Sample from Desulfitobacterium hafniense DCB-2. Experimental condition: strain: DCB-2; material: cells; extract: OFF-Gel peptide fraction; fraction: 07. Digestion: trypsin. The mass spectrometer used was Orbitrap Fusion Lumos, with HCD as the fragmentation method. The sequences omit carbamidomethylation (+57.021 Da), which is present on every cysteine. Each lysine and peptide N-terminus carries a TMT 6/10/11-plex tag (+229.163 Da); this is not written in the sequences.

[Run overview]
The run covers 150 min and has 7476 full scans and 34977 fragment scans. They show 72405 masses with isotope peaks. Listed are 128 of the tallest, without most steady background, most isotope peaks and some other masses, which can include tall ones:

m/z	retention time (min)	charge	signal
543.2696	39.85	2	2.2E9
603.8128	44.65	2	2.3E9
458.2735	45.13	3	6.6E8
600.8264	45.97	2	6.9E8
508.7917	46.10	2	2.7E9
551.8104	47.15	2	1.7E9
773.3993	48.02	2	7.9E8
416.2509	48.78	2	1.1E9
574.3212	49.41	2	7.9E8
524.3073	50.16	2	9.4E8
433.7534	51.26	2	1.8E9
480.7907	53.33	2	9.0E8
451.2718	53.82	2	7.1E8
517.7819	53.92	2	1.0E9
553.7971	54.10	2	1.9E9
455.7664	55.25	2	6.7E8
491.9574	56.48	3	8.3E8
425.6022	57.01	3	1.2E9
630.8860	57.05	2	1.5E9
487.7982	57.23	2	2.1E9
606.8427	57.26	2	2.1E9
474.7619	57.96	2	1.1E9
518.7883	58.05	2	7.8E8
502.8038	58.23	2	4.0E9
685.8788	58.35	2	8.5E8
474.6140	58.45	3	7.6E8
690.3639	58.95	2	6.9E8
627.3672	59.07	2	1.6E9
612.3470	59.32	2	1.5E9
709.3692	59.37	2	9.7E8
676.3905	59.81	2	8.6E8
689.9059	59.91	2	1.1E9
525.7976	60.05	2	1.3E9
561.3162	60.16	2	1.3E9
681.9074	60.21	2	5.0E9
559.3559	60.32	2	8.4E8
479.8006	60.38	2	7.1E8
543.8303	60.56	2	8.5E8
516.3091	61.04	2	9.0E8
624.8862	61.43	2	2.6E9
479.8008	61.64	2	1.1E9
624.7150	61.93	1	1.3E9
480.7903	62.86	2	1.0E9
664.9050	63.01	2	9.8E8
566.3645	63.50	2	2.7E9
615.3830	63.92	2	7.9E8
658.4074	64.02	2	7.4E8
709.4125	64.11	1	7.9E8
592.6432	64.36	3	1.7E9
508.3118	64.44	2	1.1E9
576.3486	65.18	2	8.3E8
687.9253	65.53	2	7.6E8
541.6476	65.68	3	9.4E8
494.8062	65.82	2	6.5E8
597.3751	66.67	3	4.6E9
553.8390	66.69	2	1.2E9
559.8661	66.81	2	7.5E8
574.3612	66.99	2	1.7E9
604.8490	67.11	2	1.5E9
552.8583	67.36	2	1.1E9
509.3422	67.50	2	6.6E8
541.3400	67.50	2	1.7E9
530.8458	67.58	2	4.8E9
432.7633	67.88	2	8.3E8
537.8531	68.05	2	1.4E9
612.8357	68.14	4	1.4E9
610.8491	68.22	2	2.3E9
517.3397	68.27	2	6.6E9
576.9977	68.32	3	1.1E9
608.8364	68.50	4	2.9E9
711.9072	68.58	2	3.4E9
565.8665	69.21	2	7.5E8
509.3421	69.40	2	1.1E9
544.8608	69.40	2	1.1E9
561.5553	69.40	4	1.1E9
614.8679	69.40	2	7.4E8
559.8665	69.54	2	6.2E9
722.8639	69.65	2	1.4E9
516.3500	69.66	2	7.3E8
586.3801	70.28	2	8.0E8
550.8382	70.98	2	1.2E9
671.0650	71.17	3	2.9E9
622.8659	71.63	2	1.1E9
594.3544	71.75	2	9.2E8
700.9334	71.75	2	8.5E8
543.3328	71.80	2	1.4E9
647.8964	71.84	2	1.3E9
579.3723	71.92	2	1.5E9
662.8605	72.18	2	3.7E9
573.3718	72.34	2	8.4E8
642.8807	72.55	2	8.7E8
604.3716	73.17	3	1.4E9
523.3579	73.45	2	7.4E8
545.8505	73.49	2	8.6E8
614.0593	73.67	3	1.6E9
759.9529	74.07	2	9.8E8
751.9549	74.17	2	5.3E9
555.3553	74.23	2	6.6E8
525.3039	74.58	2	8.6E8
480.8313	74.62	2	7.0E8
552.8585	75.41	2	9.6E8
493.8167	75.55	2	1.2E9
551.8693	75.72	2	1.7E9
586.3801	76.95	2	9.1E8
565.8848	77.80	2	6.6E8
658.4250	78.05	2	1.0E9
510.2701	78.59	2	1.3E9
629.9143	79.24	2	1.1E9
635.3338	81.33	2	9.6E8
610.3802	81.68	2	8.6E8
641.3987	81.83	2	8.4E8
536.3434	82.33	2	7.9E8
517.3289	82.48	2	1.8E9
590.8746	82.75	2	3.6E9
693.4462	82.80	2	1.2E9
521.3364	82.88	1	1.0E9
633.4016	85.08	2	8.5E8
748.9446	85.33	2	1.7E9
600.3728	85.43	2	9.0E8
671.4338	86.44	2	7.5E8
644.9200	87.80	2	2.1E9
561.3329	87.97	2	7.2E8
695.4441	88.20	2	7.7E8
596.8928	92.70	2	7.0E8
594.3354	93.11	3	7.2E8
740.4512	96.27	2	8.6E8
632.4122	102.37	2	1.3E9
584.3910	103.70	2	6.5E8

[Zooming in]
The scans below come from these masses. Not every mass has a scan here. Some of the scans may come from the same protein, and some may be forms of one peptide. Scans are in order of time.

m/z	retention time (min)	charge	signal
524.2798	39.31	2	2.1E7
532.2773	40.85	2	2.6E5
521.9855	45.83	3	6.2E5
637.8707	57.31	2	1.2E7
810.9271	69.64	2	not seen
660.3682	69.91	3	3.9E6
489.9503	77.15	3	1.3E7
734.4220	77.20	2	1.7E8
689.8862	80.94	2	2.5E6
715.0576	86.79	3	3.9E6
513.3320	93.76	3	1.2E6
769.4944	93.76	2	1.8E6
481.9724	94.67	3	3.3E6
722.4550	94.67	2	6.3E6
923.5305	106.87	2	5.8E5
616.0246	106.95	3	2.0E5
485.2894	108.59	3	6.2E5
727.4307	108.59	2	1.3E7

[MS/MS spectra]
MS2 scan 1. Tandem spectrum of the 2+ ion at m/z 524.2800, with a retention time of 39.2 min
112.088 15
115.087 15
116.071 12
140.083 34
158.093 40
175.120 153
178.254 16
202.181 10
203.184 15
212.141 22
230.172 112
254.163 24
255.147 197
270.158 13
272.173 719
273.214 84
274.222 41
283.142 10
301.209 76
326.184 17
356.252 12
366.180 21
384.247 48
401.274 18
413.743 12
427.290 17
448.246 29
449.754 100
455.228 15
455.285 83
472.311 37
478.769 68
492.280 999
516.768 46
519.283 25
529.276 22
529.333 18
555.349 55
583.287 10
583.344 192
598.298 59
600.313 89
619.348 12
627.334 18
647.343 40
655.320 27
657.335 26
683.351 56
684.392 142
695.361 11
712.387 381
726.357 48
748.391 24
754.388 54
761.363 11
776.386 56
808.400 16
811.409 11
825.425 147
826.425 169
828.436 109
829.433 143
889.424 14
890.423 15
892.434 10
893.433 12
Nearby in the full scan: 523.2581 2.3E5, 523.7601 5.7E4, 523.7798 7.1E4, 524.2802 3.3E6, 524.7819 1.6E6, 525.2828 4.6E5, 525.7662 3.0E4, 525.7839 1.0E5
Putative peptide: AM[+15.9949]AQEPR - firm
Protein: ABC transporter related (Dhaf_3252, B8G1L8)
Peak assignments:
ion	m/z
precursor-CH4SO(2+)	492.280
y2	272.173
b5-CH4SO	712.387
y2-NH3	255.147
b4-CH4SO	583.344
y1	175.120
tag ion	230.172
y5	600.313
a1	273.214
b3-CH4SO	455.285
b1	301.209
y6-CH4SO	683.351
b5	776.386
b2-CH4SO	384.247
b4	647.343
y1-NH3	158.093
b2	448.246
b3	519.283
a5	748.391
y2-H2O	254.163
y4	529.276
immonium R-NH3	112.088
a4	619.348
y5-NH3	583.287

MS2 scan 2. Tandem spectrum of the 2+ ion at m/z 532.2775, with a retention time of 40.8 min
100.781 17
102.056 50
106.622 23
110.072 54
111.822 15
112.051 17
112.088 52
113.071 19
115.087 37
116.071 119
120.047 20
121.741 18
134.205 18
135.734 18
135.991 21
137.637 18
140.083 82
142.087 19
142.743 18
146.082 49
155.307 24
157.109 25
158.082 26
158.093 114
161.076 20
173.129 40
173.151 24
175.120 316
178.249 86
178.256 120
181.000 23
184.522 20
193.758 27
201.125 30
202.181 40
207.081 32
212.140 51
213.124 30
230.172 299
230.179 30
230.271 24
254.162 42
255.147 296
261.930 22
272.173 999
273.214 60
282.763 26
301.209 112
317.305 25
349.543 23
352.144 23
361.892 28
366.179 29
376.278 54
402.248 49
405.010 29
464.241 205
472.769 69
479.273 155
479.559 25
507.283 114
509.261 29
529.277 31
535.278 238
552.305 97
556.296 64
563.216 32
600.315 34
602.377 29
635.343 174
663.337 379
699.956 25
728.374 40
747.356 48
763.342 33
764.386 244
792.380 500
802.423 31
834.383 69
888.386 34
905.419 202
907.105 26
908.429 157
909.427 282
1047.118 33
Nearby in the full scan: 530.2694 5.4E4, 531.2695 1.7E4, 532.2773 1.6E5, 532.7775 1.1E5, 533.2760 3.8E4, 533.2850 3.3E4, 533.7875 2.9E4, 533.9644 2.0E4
Relative to scan 1, this peptide measures about 16.00 Da heavier. Recurring here: scan 1's b1, y1, y2, y4 and y5. Moved by the same mass: that scan's b2 to 464.241, b3 to 535.278, b4 to 663.337, b5 to 792.380.
Putative peptide: AM[+31.9898]AQEPR - good
Protein: ABC transporter related (Dhaf_3252, B8G1L8)
Peak assignments:
ion	m/z
y2	272.173
b5	792.380
b4	663.337
y1	175.120
tag ion	230.172
y2-NH3	255.147
a5	764.386
b3	535.278
b2	464.241
a4	635.343
y1-NH3	158.093
a3	507.283
b1	301.209
a1	273.214
immonium R-NH3	112.088
immonium E	102.056
y2-H2O	254.162
y5	600.315
y6	763.342
y4	529.277
y1-H2O	157.109

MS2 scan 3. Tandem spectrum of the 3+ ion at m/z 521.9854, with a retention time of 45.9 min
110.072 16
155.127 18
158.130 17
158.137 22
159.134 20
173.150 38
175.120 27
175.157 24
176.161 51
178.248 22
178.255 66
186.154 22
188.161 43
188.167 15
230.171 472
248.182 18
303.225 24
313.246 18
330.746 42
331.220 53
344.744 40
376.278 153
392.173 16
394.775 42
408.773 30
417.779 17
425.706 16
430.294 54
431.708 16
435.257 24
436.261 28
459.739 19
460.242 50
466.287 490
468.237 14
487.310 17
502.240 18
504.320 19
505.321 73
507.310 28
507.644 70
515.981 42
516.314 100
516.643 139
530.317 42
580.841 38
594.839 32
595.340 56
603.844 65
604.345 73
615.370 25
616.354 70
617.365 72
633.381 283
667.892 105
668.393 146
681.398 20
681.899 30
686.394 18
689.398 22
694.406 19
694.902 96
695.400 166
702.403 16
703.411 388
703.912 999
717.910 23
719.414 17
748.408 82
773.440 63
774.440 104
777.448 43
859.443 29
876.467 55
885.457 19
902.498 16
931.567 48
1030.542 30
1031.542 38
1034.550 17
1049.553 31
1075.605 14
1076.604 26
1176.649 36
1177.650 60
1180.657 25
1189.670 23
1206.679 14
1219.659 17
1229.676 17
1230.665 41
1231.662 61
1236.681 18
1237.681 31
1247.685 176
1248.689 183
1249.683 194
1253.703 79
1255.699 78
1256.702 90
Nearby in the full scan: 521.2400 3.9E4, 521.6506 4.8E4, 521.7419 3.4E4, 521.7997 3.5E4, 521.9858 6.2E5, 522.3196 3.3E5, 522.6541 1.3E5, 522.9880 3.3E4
Putative peptide: TKQDQEK - firm
Protein: Elongation factor G (fusA, B8G1W3)
Peak assignments:
ion	m/z
b4(2+)	466.287
tag ion	230.171
y3	633.381
y1	376.278
precursor-NH3(3+) M+1	516.643
precursor-NH3(3+)	516.314
y4	748.408
y2	505.321
y6(2+)	617.365
y3-NH3	616.354
y5	876.467
b1	331.220
b4	931.567
b5(2+)	530.317
precursor-H2O(3+)	515.981
b2(2+)	344.744
b6(2+)	594.839
b3(2+)	408.773
y5-NH3	859.443
y3-H2O	615.370
a1	303.225
y2-H2O	487.310

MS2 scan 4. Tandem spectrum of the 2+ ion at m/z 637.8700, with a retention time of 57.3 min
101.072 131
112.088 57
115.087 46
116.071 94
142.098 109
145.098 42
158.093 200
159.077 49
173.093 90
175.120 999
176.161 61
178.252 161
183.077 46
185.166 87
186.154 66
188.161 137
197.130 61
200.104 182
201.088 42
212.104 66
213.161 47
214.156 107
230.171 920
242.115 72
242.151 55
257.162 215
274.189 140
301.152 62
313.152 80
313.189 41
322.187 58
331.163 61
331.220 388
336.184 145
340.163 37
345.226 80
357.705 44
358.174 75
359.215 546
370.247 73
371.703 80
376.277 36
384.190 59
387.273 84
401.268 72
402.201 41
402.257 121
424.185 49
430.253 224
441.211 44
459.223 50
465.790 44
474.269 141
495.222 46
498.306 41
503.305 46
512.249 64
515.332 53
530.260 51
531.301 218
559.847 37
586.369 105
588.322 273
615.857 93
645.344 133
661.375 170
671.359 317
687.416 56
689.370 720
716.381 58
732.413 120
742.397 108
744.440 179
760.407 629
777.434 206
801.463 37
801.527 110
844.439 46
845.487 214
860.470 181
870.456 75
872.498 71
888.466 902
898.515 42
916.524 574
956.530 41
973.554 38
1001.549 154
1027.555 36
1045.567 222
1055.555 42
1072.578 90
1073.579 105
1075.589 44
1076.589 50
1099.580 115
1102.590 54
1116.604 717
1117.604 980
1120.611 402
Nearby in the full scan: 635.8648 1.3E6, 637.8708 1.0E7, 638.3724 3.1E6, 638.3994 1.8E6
Putative peptide: EATGTAQIVR - firm
Protein: Elongation factor G (fusA, B8G1W3)
Peak assignments:
ion	m/z
y1	175.120
tag ion	230.171
b7	888.466
b5	689.370
b6	760.407
y9	916.524
b1	359.215
a1	331.220
b5-H2O	671.359
b4	588.322
b2	430.253
b3	531.301
y2-NH3	257.162
y8	845.487
y1-NH3	158.093
internal AQ	200.104
a7	860.470
y7	744.440
a5	661.375
b8	1001.549
y2	274.189
immonium Q	101.072
a2	402.257
a6	732.413
b6-H2O	742.397
internal QI-CO	214.156
y5	586.369
internal AT	173.093
internal IV-CO	185.166
y3	387.273
b7-H2O	870.456
internal GTAQ	358.174
y3-NH3	370.247
internal TAQ	301.152
internal ATGT	331.163
immonium R-NH3	112.088
y6	687.416
internal QI	242.151
y4	515.332
internal TG	159.077
internal IV	213.161
a3	503.305
y9-H2O	898.515
internal AT-CO	145.098
y4-NH3	498.306
internal AQI	313.189
a8	973.554

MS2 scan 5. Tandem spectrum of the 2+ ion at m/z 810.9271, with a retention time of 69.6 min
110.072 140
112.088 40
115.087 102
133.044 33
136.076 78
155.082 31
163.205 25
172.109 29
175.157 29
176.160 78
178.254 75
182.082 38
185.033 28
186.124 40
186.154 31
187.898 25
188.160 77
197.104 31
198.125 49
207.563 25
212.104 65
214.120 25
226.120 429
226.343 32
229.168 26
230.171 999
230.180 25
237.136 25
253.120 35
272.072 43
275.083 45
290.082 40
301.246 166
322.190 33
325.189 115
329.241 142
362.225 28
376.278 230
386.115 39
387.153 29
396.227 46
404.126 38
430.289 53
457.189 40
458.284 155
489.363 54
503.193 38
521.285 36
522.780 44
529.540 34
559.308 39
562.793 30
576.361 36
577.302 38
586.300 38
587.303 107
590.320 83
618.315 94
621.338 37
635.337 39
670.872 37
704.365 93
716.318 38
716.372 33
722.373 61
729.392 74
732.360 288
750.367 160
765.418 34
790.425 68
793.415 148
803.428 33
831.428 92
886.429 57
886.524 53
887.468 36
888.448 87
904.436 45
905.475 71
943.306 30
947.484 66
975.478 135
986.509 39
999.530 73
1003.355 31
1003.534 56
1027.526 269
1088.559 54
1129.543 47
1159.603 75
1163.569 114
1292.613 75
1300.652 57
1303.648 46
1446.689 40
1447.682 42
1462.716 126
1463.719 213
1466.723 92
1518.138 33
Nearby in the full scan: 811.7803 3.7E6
Putative peptide: VECNVGRPQVAY - firm
Protein: Elongation factor G (fusA, B8G1W3)
Peak assignments:
ion	m/z
tag ion	230.171
b4	732.360
b7-NH3	1027.526
a1	301.246
b2	458.284
b1	329.241
internal PQV	325.189
y10	1163.569
b3	618.315
a4	704.365
b5	831.428
b6	888.448
a3	590.320
immonium Y	136.076
y11	1292.613
y7	790.425
y9	1003.534
a2	430.289
internal PQVA	396.227
b7(2+)	522.780
immonium R-NH3	112.088
internal ECN-H2O	386.115
b9(2+)	635.337
y9-NH3	986.509
internal ECN	404.126
y5	577.302
y1	182.082
internal ECNV	503.193
y2	253.120
a5	803.428
y6-NH3	716.372
immonium C(cam)	133.044
b8-NH3(2+)	562.793

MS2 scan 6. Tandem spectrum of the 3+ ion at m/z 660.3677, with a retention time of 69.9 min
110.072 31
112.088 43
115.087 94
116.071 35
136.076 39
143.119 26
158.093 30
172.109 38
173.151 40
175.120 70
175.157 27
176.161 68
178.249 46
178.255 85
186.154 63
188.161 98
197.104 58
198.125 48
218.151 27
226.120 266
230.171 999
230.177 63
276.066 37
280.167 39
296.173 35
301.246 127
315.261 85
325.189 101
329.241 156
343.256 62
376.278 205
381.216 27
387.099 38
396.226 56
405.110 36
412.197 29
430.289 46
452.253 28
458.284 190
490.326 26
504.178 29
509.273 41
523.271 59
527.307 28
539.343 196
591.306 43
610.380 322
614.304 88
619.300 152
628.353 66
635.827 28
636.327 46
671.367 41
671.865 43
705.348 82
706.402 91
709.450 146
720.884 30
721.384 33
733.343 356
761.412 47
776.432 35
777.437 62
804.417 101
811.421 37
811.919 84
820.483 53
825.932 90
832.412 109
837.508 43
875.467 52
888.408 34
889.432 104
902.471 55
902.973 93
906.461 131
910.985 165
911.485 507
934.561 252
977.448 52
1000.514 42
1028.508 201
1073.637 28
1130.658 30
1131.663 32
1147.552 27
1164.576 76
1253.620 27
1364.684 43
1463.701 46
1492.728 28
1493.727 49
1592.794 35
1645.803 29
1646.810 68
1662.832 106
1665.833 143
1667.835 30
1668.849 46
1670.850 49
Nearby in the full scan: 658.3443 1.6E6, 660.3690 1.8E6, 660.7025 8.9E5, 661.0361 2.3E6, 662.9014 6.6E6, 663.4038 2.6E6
Putative peptide: VECN[+0.9840]VGRPQVAYK - firm
Protein: Elongation factor G (fusA, B8G1W3)
Peak assignments:
ion	m/z
tag ion	230.171
b4	733.343
y3	610.380
y6	934.561
y1	376.278
b7-NH3	1028.508
y2	539.343
b2	458.284
b1	329.241
y4	709.450
a1	301.246
b5	832.412
b6	889.432
a5	804.417
internal PQV	325.189
y12(2+)	825.932
a4	705.348
b7(2+)	523.271
internal PQVA	396.226
y5-NH3	820.483
y11(2+)	761.412
a2	430.289
y5	837.508
immonium R-NH3	112.088
immonium Y	136.076
internal ECN[+0.9840]-H2O	387.099
internal ECN[+0.9840]	405.110
b11(2+) M+1	721.384
y8-NH3 M+1	1131.663
b11(2+)	720.884
y8-NH3	1130.658
internal ECN[+0.9840]V	504.178
b9(2+)	635.827
y7-NH3	1073.637
b9-NH3	1253.620

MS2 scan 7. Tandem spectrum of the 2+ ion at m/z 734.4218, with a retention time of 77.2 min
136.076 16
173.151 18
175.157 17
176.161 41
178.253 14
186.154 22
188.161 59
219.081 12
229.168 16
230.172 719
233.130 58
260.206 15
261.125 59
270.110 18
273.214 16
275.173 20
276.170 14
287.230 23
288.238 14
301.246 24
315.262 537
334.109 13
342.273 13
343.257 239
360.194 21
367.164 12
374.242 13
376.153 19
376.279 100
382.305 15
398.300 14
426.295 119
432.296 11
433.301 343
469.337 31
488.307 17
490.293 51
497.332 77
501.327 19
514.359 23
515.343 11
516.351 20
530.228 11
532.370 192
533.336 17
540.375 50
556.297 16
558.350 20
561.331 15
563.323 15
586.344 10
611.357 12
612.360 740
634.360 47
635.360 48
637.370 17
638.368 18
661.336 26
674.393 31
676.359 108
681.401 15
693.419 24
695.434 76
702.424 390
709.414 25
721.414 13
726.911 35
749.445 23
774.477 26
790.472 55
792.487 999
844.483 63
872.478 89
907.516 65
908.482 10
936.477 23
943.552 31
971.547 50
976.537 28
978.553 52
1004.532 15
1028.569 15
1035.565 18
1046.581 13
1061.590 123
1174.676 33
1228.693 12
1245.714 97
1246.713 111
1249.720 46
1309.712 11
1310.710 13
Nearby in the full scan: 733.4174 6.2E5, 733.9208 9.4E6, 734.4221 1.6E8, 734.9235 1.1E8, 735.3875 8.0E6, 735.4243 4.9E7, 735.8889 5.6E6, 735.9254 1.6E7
Putative peptide: IM[+15.9949]ADPYVGK - firm
Protein: Elongation factor G (fusA, B8G1W3)
Peak assignments:
ion	m/z
y5	792.487
b4-CH4SO	612.360
tag ion	230.172
a1	315.262
precursor-CH4SO(2+)	702.424
y2	433.301
b1	343.257
y3	532.370
y8-CH4SO	1061.590
b2-CH4SO	426.295
b4	676.359
y1	376.279
b6-CH4SO	872.478
b3-CH4SO	497.332
y4	695.434
y6	907.516
internal PY	261.125
internal PY-CO	233.130
y7	978.553
b2	490.293
b7-CH4SO	971.547
b5-CH4SO	709.414
y3-H2O	514.359
b6	936.477
internal PYV	360.194
internal DPY	376.153
a3	533.336
immonium Y	136.076
b3	561.331
b8-CH4SO	1028.569
internal M[+15.9949]AD	334.109
internal M[+15.9949]A	219.081
y3-NH3	515.343
a6	908.482

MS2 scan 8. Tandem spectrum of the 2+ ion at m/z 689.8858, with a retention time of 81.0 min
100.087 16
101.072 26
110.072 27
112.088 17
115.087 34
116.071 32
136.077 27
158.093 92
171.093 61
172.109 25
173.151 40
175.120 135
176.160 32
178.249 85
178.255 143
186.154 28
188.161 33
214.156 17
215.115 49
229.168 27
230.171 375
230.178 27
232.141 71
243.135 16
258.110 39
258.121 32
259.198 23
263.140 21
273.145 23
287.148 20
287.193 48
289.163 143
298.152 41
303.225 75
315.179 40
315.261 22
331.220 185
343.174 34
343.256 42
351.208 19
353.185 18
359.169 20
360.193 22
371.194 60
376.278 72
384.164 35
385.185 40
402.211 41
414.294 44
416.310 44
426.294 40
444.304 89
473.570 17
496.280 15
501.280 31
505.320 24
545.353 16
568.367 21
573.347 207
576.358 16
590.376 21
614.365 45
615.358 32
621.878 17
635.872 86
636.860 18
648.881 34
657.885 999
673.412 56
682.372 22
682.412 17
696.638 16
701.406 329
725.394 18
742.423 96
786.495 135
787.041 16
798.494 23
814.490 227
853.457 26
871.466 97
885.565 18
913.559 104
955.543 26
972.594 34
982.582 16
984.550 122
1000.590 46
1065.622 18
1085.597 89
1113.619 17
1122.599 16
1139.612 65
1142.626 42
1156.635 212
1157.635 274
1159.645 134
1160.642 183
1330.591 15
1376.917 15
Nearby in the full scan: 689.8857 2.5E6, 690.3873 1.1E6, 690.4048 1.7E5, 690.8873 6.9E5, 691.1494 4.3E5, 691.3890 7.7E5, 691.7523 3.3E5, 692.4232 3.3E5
Putative peptide: TIEQIVSM[+15.9949]GR - firm
Protein: ABC transporter related (Dhaf_3252, B8G1L8)
Peak assignments:
ion	m/z
precursor-CH4SO(2+)	657.885
tag ion	230.171
b4	701.406
b5	814.490
b3	573.347
b1	331.220
y1	175.120
a5	786.495
y9-CH4SO	984.550
b6	913.559
y8-CH4SO	871.466
y7-CH4SO	742.423
y1-NH3	158.093
b2	444.304
a1	303.225
y2	232.141
internal IEQ	371.194
a4	673.412
y2-NH3	215.115
b7	1000.590
y6-CH4SO	614.365
a2	416.310
y4-CH4SO	402.211
b2-H2O	426.294
y3-CH4SO	315.179
a7	972.594
y5-CH4SO	501.280
immonium Q	101.072
internal IEQ-H2O	353.185
a6	885.565
immonium R-NH3	112.088
a3	545.353
b7-H2O	982.582

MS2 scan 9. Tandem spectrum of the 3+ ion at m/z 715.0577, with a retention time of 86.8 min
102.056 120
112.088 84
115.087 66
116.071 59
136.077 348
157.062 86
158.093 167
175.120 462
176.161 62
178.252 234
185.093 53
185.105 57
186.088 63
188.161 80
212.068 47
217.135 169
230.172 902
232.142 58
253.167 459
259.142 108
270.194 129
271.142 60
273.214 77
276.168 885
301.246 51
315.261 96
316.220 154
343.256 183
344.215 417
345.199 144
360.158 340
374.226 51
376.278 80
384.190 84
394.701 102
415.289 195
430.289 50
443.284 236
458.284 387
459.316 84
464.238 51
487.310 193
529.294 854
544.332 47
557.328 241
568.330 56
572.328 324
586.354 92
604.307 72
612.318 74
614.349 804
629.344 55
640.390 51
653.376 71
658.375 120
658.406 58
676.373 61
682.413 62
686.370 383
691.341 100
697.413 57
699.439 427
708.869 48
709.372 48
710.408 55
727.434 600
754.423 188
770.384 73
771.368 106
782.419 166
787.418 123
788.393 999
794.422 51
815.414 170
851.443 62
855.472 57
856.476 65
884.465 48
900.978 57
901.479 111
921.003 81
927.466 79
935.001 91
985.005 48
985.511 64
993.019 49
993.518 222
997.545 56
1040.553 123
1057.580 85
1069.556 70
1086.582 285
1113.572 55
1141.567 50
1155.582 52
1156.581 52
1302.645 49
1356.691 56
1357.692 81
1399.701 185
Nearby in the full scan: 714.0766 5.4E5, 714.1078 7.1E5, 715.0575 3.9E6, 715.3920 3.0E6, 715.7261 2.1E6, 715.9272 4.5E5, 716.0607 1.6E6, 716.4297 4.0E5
Putative peptide: NVNGLPFDLRPSAQETR - firm
Protein: Addiction module antitoxin, RelB/DinJ family (Dhaf_0577, B8FUZ7)
Peak assignments:
ion	m/z
y7	788.393
tag ion	230.172
y2	276.168
y9(2+)	529.294
b4	614.349
b5	727.434
y1	175.120
a5	699.439
b1	344.215
internal PFD	360.158
b8	1086.582
b3	557.328
b2	443.284
a2	415.289
y12-NH3	1399.701
y1-NH3	158.093
a1	316.220
internal LR	270.194
y9-NH3	1040.553
immonium E	102.056
y2-NH3	259.142
y7-NH3	771.368
y7(2+)	394.701
y6	691.341
a4	586.354
y9	1057.580
immonium R-NH3	112.088
internal PSAQ	384.190
y8-NH3	927.466
y7-H2O	770.384
y5	604.307
b8-NH3	1069.556
internal VNG	271.142
b5-NH3	710.408
internal PFDLR	629.344
internal PS	185.093
y10-NH3 M+1	1156.581
y10-NH3	1155.582
y8-NH3(2+)	464.238
y11-NH3	1302.645
y12(2+) M+1	709.372
y12(2+)	708.869

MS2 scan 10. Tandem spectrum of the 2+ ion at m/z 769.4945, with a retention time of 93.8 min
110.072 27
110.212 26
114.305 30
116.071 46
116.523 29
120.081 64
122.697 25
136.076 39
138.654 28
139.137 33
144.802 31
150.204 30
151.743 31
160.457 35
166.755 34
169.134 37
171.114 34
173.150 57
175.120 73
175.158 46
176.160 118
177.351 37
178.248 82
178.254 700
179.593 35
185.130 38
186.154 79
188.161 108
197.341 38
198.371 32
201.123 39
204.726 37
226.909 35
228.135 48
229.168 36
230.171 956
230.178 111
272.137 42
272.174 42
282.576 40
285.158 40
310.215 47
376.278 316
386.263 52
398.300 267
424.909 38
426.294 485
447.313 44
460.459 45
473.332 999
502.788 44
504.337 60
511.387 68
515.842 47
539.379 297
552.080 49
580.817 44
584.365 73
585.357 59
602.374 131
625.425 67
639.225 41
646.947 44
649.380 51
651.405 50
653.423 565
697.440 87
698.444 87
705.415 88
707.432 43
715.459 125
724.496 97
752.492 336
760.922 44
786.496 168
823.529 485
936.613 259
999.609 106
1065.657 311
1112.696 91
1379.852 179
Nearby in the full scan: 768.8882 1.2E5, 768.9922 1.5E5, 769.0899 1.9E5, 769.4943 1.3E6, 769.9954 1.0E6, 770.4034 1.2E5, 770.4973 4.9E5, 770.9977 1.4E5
Putative peptide: PVINVAIEPK - firm
Protein: Elongation factor G (fusA, B8G1W3)
Peak assignments:
ion	m/z
y2	473.332
tag ion	230.171
b4	653.423
b6	823.529
b2	426.294
b5	752.492
y1	376.278
b8	1065.657
b3	539.379
a2	398.300
b7	936.613
y5	786.496
y3	602.374
y4	715.459
y7	999.609
a5	724.496
y8	1112.696
y3-H2O	584.365
a3	511.387
a4	625.425
internal IN	228.135
internal NVA	285.158
internal AI	185.130
internal VA	171.114

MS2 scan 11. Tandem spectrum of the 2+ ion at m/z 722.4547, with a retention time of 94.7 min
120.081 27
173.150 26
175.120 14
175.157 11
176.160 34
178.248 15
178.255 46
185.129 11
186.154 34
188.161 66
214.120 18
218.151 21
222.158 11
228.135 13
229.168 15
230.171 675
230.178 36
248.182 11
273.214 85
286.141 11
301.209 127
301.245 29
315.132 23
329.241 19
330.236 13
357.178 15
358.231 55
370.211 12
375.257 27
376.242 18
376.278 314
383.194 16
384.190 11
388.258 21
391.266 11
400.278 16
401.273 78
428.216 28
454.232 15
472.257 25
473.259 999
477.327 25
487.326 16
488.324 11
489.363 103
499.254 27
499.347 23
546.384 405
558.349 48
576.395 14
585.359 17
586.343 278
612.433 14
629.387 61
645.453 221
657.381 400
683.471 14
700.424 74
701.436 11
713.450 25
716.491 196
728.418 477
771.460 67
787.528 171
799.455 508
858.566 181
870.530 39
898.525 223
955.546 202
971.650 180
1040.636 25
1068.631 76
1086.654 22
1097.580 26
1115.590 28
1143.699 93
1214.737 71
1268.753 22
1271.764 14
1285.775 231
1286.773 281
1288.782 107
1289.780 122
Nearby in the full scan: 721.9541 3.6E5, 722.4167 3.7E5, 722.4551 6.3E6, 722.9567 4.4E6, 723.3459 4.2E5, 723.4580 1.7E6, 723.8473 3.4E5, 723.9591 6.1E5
Putative peptide: AGDIAAAVGLK - firm
Protein: Elongation factor G (fusA, B8G1W3)
Peak assignments:
ion	m/z
b3	473.259
tag ion	230.171
b7	799.455
b6	728.418
y3	546.384
b5	657.381
y1	376.278
b4	586.343
b8	898.525
y4	645.453
b9	955.546
y5	716.491
y7	858.566
y8	971.650
y6	787.528
b1	301.209
y2	489.363
y10	1143.699
a1	273.214
b10	1068.631
a6	700.424
a7	771.460
a5	629.387
b2	358.231
a4	558.349
a8	870.530
precursor-H2O(2+)	713.450
a10	1040.636
internal AAA	214.120
internal GDIA	357.178
a2	330.236
internal AVG	228.135
internal GDI	286.141
internal IA	185.129

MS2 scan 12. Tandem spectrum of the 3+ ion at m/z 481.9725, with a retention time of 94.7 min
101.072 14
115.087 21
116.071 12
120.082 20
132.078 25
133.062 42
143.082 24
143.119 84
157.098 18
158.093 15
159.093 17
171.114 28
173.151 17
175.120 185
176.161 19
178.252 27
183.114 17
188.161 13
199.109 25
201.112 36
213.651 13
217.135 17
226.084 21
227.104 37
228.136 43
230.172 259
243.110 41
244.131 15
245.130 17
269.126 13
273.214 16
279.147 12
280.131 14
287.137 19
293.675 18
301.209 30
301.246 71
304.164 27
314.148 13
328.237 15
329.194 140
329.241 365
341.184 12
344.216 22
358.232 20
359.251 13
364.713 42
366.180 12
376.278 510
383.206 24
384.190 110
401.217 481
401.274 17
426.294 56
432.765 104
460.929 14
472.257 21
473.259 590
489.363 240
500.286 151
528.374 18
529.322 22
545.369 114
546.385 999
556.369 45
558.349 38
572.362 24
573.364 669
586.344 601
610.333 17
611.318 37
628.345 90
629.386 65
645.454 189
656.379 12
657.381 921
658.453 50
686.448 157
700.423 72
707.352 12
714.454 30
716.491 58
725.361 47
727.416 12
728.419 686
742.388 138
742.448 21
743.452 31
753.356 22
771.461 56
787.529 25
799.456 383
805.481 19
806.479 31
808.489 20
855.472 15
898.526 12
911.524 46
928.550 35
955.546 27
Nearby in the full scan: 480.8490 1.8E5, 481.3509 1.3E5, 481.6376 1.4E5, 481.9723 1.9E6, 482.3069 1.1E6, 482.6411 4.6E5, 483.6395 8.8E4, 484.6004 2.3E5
The same neutral mass as scan 11, in a different charge state and at about the same time. Shared peaks include scan 11's b8, b9, y1, y2, y3, y4, y5 and y6.
Putative peptide: AGDIAAAVGLK - firm
Protein: Elongation factor G (fusA, B8G1W3)
Peak assignments:
ion	m/z
y3	546.385
b5	657.381
b6	728.419
b4	586.344
b3	473.259
y1	376.278
b7	799.456
tag ion	230.172
y2	489.363
y4	645.454
internal AV-CO	143.119
a6	700.423
a5	629.386
y5	716.491
a7	771.461
internal AVG	228.136
a4	558.349
b1	301.209
internal AV	171.114
b9	955.546
y6	787.529
internal AA	143.082
internal AA-CO	115.087
b2	358.232
y3-H2O	528.374
internal VG	157.098
a1	273.214
y1-NH3	359.251
b8	898.526

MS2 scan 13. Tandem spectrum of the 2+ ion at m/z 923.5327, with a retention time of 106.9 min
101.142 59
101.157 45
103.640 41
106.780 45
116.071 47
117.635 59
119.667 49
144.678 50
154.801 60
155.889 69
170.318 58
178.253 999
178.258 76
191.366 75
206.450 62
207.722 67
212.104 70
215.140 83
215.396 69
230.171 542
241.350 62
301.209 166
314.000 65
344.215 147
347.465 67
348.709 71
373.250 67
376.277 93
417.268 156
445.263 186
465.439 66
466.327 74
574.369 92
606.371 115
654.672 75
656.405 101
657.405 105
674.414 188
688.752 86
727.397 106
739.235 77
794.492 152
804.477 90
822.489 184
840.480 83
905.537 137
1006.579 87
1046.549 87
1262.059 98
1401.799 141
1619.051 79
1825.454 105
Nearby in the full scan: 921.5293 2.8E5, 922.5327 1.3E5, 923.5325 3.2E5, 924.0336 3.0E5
Putative peptide: NTPNALTWLTEK - good
Protein: Tetratricopeptide TPR_2 repeat protein (Dhaf_3919, B8FSE6)
Peak assignments:
ion	m/z
tag ion	230.171
b2	445.263
a2	417.268
b1	344.215
y10	1401.799
y5	905.537
y3	606.371
b5	727.397
y1	376.277
y6	1006.579
b6	840.480

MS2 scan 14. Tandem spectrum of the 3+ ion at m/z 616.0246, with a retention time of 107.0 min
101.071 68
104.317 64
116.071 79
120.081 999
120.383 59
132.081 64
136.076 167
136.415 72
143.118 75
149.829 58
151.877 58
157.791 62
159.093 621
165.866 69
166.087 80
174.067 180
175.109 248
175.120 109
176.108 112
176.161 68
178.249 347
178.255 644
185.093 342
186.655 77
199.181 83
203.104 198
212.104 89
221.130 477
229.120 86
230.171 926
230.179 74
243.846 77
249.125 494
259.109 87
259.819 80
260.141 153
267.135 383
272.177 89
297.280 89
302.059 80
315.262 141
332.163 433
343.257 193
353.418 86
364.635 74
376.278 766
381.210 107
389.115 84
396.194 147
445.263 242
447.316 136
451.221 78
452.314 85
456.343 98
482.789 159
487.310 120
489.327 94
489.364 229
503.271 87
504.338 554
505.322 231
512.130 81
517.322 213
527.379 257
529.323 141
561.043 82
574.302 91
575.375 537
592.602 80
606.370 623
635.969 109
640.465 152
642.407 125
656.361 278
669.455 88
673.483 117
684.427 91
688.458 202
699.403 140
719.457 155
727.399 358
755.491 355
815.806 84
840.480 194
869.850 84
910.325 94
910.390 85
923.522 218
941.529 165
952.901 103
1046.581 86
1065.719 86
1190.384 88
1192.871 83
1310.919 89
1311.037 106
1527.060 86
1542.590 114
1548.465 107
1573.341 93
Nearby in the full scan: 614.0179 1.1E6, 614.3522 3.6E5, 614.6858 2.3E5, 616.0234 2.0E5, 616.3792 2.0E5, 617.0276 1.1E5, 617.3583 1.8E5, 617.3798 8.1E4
Same neutral mass as scan 13, in a different charge state and at about the same time. The peaks in common include scan 13's b2, b5, b6, y1 and y3.
Putative peptide: NTPNALTWLTEK - firm
Protein: Tetratricopeptide TPR_2 repeat protein (Dhaf_3919, B8FSE6)
Peak assignments:
ion	m/z
tag ion	230.171
y1	376.278
y3	606.370
immonium W	159.093
b5	727.399
b4	656.361
b2	445.263
y2	505.322
b7-H2O	923.522
b6	840.480
b7	941.529
y4	719.457
a5	699.403
y2-H2O	487.310
Likely co-fragmented peptide: IIALDM[+15.9949]GSLIAGAK [z=3] - y2 447.316, b2 456.343, y3 504.338, b3 527.379, y4 575.375, b4 640.465, y5 688.458, b5 755.491, b8 1046.581

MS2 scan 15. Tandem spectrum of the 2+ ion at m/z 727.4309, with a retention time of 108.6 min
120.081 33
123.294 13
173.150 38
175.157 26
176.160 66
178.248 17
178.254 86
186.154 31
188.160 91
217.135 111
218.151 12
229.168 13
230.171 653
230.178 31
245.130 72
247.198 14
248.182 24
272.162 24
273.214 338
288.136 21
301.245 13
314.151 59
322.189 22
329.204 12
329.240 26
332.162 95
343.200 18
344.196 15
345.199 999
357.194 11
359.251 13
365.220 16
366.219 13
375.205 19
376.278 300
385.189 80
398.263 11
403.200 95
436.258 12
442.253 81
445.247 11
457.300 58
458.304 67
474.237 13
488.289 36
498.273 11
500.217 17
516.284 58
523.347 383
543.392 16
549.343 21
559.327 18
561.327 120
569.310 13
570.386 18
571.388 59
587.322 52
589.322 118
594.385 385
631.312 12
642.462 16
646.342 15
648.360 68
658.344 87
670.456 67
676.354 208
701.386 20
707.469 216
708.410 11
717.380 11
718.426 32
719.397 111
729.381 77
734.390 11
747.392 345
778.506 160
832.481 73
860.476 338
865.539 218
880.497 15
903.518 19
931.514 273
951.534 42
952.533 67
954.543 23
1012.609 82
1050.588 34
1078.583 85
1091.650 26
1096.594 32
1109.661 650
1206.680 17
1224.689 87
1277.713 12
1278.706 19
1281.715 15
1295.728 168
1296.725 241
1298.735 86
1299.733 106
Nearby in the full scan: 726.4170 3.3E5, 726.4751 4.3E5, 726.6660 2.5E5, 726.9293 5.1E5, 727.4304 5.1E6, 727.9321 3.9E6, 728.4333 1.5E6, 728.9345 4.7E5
Putative peptide: DPFSALAFK - firm
Protein: Elongation factor G (fusA, B8G1W3)
Peak assignments:
ion	m/z
b1	345.199
tag ion	230.171
y8	1109.661
y3	594.385
y2	523.347
b5	747.392
b6	860.476
y1	376.278
b7	931.514
y6	865.539
y4	707.469
b4	676.354
y5	778.506
a3	561.327
b3	589.322
a5	719.397
internal PF-CO	217.135
internal PFS	332.162
internal PFSA	403.200
b4-H2O	658.344
b8	1078.583
y7	1012.609
b2	442.253
b5-H2O	729.381
a6	832.481
internal PF	245.130
a4	648.360
internal PFS-H2O	314.151
internal PFSAL	516.284
internal PFSALA	587.322
a8	1050.588
immonium F	120.081
precursor-H2O(2+)	718.426
y8-H2O	1091.650
internal SAL	272.162
a7	903.518
internal SALA	343.200
y1-NH3	359.251

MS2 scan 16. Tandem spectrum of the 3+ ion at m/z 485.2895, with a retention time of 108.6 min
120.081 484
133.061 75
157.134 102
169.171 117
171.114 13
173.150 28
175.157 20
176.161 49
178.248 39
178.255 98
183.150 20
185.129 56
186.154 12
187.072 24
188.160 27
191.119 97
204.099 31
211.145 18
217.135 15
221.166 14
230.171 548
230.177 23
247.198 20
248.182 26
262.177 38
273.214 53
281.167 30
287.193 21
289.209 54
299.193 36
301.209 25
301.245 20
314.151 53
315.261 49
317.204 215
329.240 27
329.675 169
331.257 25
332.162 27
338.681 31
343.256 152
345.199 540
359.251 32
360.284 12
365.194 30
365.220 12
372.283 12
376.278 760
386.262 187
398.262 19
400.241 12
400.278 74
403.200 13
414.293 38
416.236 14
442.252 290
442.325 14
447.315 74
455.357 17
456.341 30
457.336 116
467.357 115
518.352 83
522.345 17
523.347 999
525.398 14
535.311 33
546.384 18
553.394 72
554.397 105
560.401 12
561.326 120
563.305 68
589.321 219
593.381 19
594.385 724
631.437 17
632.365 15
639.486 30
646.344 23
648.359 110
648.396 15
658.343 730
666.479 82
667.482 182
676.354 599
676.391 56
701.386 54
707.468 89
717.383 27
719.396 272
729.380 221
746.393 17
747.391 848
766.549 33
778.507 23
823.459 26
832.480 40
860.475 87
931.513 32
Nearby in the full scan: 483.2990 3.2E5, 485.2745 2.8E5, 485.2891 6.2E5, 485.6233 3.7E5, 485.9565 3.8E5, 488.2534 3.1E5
Same neutral mass as scan 15, at another charge and at about the same time. Shared peaks include that scan's b5, b6, b7, y1, y2, y3, y4 and y5.
Putative peptide: DPFSALAFK - firm
Protein: Elongation factor G (fusA, B8G1W3)
Peak assignments:
ion	m/z
y2	523.347
b5	747.391
y1	376.278
b4-H2O	658.343
y3	594.385
b4	676.354
tag ion	230.171
b1	345.199
immonium F	120.081
b2	442.252
a5	719.396
b5-H2O	729.380
b3	589.321
a1	317.204
a3	561.326
a4	648.359
internal AL-CO	157.134
y4	707.468
b6	860.475
internal AL	185.129
internal PFS-H2O	314.151
a6	832.480
y2(2+)	262.177
b7	931.513
y1-NH3	359.251
internal PFS	332.162
y5	778.507
internal PFSA	403.200

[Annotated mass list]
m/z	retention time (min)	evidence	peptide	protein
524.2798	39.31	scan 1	AM[+15.9949]AQEPR	ABC transporter related (B8G1L8)
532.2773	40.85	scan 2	AM[+31.9898]AQEPR	ABC transporter related (B8G1L8)
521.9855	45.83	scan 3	TKQDQEK	fusA
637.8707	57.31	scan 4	EATGTAQIVR	fusA
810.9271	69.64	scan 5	VECNVGRPQVAY	fusA
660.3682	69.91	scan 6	VECN[+0.9840]VGRPQVAYK	fusA
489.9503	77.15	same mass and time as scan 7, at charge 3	IM[+15.9949]ADPYVGK	fusA
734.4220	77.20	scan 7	IM[+15.9949]ADPYVGK	fusA
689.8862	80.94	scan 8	TIEQIVSM[+15.9949]GR	ABC transporter related (B8G1L8)
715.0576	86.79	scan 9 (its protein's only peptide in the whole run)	NVNGLPFDLRPSAQETR	Addiction module antitoxin, RelB/DinJ family (B8FUZ7) (rests on one peptide)
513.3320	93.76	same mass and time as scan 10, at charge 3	PVINVAIEPK	fusA
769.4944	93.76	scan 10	PVINVAIEPK	fusA
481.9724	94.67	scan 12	AGDIAAAVGLK	fusA
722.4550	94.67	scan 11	AGDIAAAVGLK	fusA
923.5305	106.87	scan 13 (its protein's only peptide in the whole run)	NTPNALTWLTEK	Tetratricopeptide TPR_2 repeat protein (B8FSE6) (rests on one peptide)
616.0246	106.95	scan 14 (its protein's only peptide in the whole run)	NTPNALTWLTEK	Tetratricopeptide TPR_2 repeat protein (B8FSE6) (rests on one peptide)
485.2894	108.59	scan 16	DPFSALAFK	fusA
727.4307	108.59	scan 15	DPFSALAFK	fusA

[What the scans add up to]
- Scans 1, 2 and 8: 2 peptides of ABC transporter related (Dhaf_3252, B8G1L8). These scans cover residues 93-102 and 153-159 of its 259 residues.
- Scans 3, 4, 5, 6, 7, 10, 11, 12, 15 and 16: 8 peptides of Elongation factor G (fusA, B8G1W3). These scans cover residues 306-323, 370-380, 405-421, 470-482 and 633-642 of its 692 residues.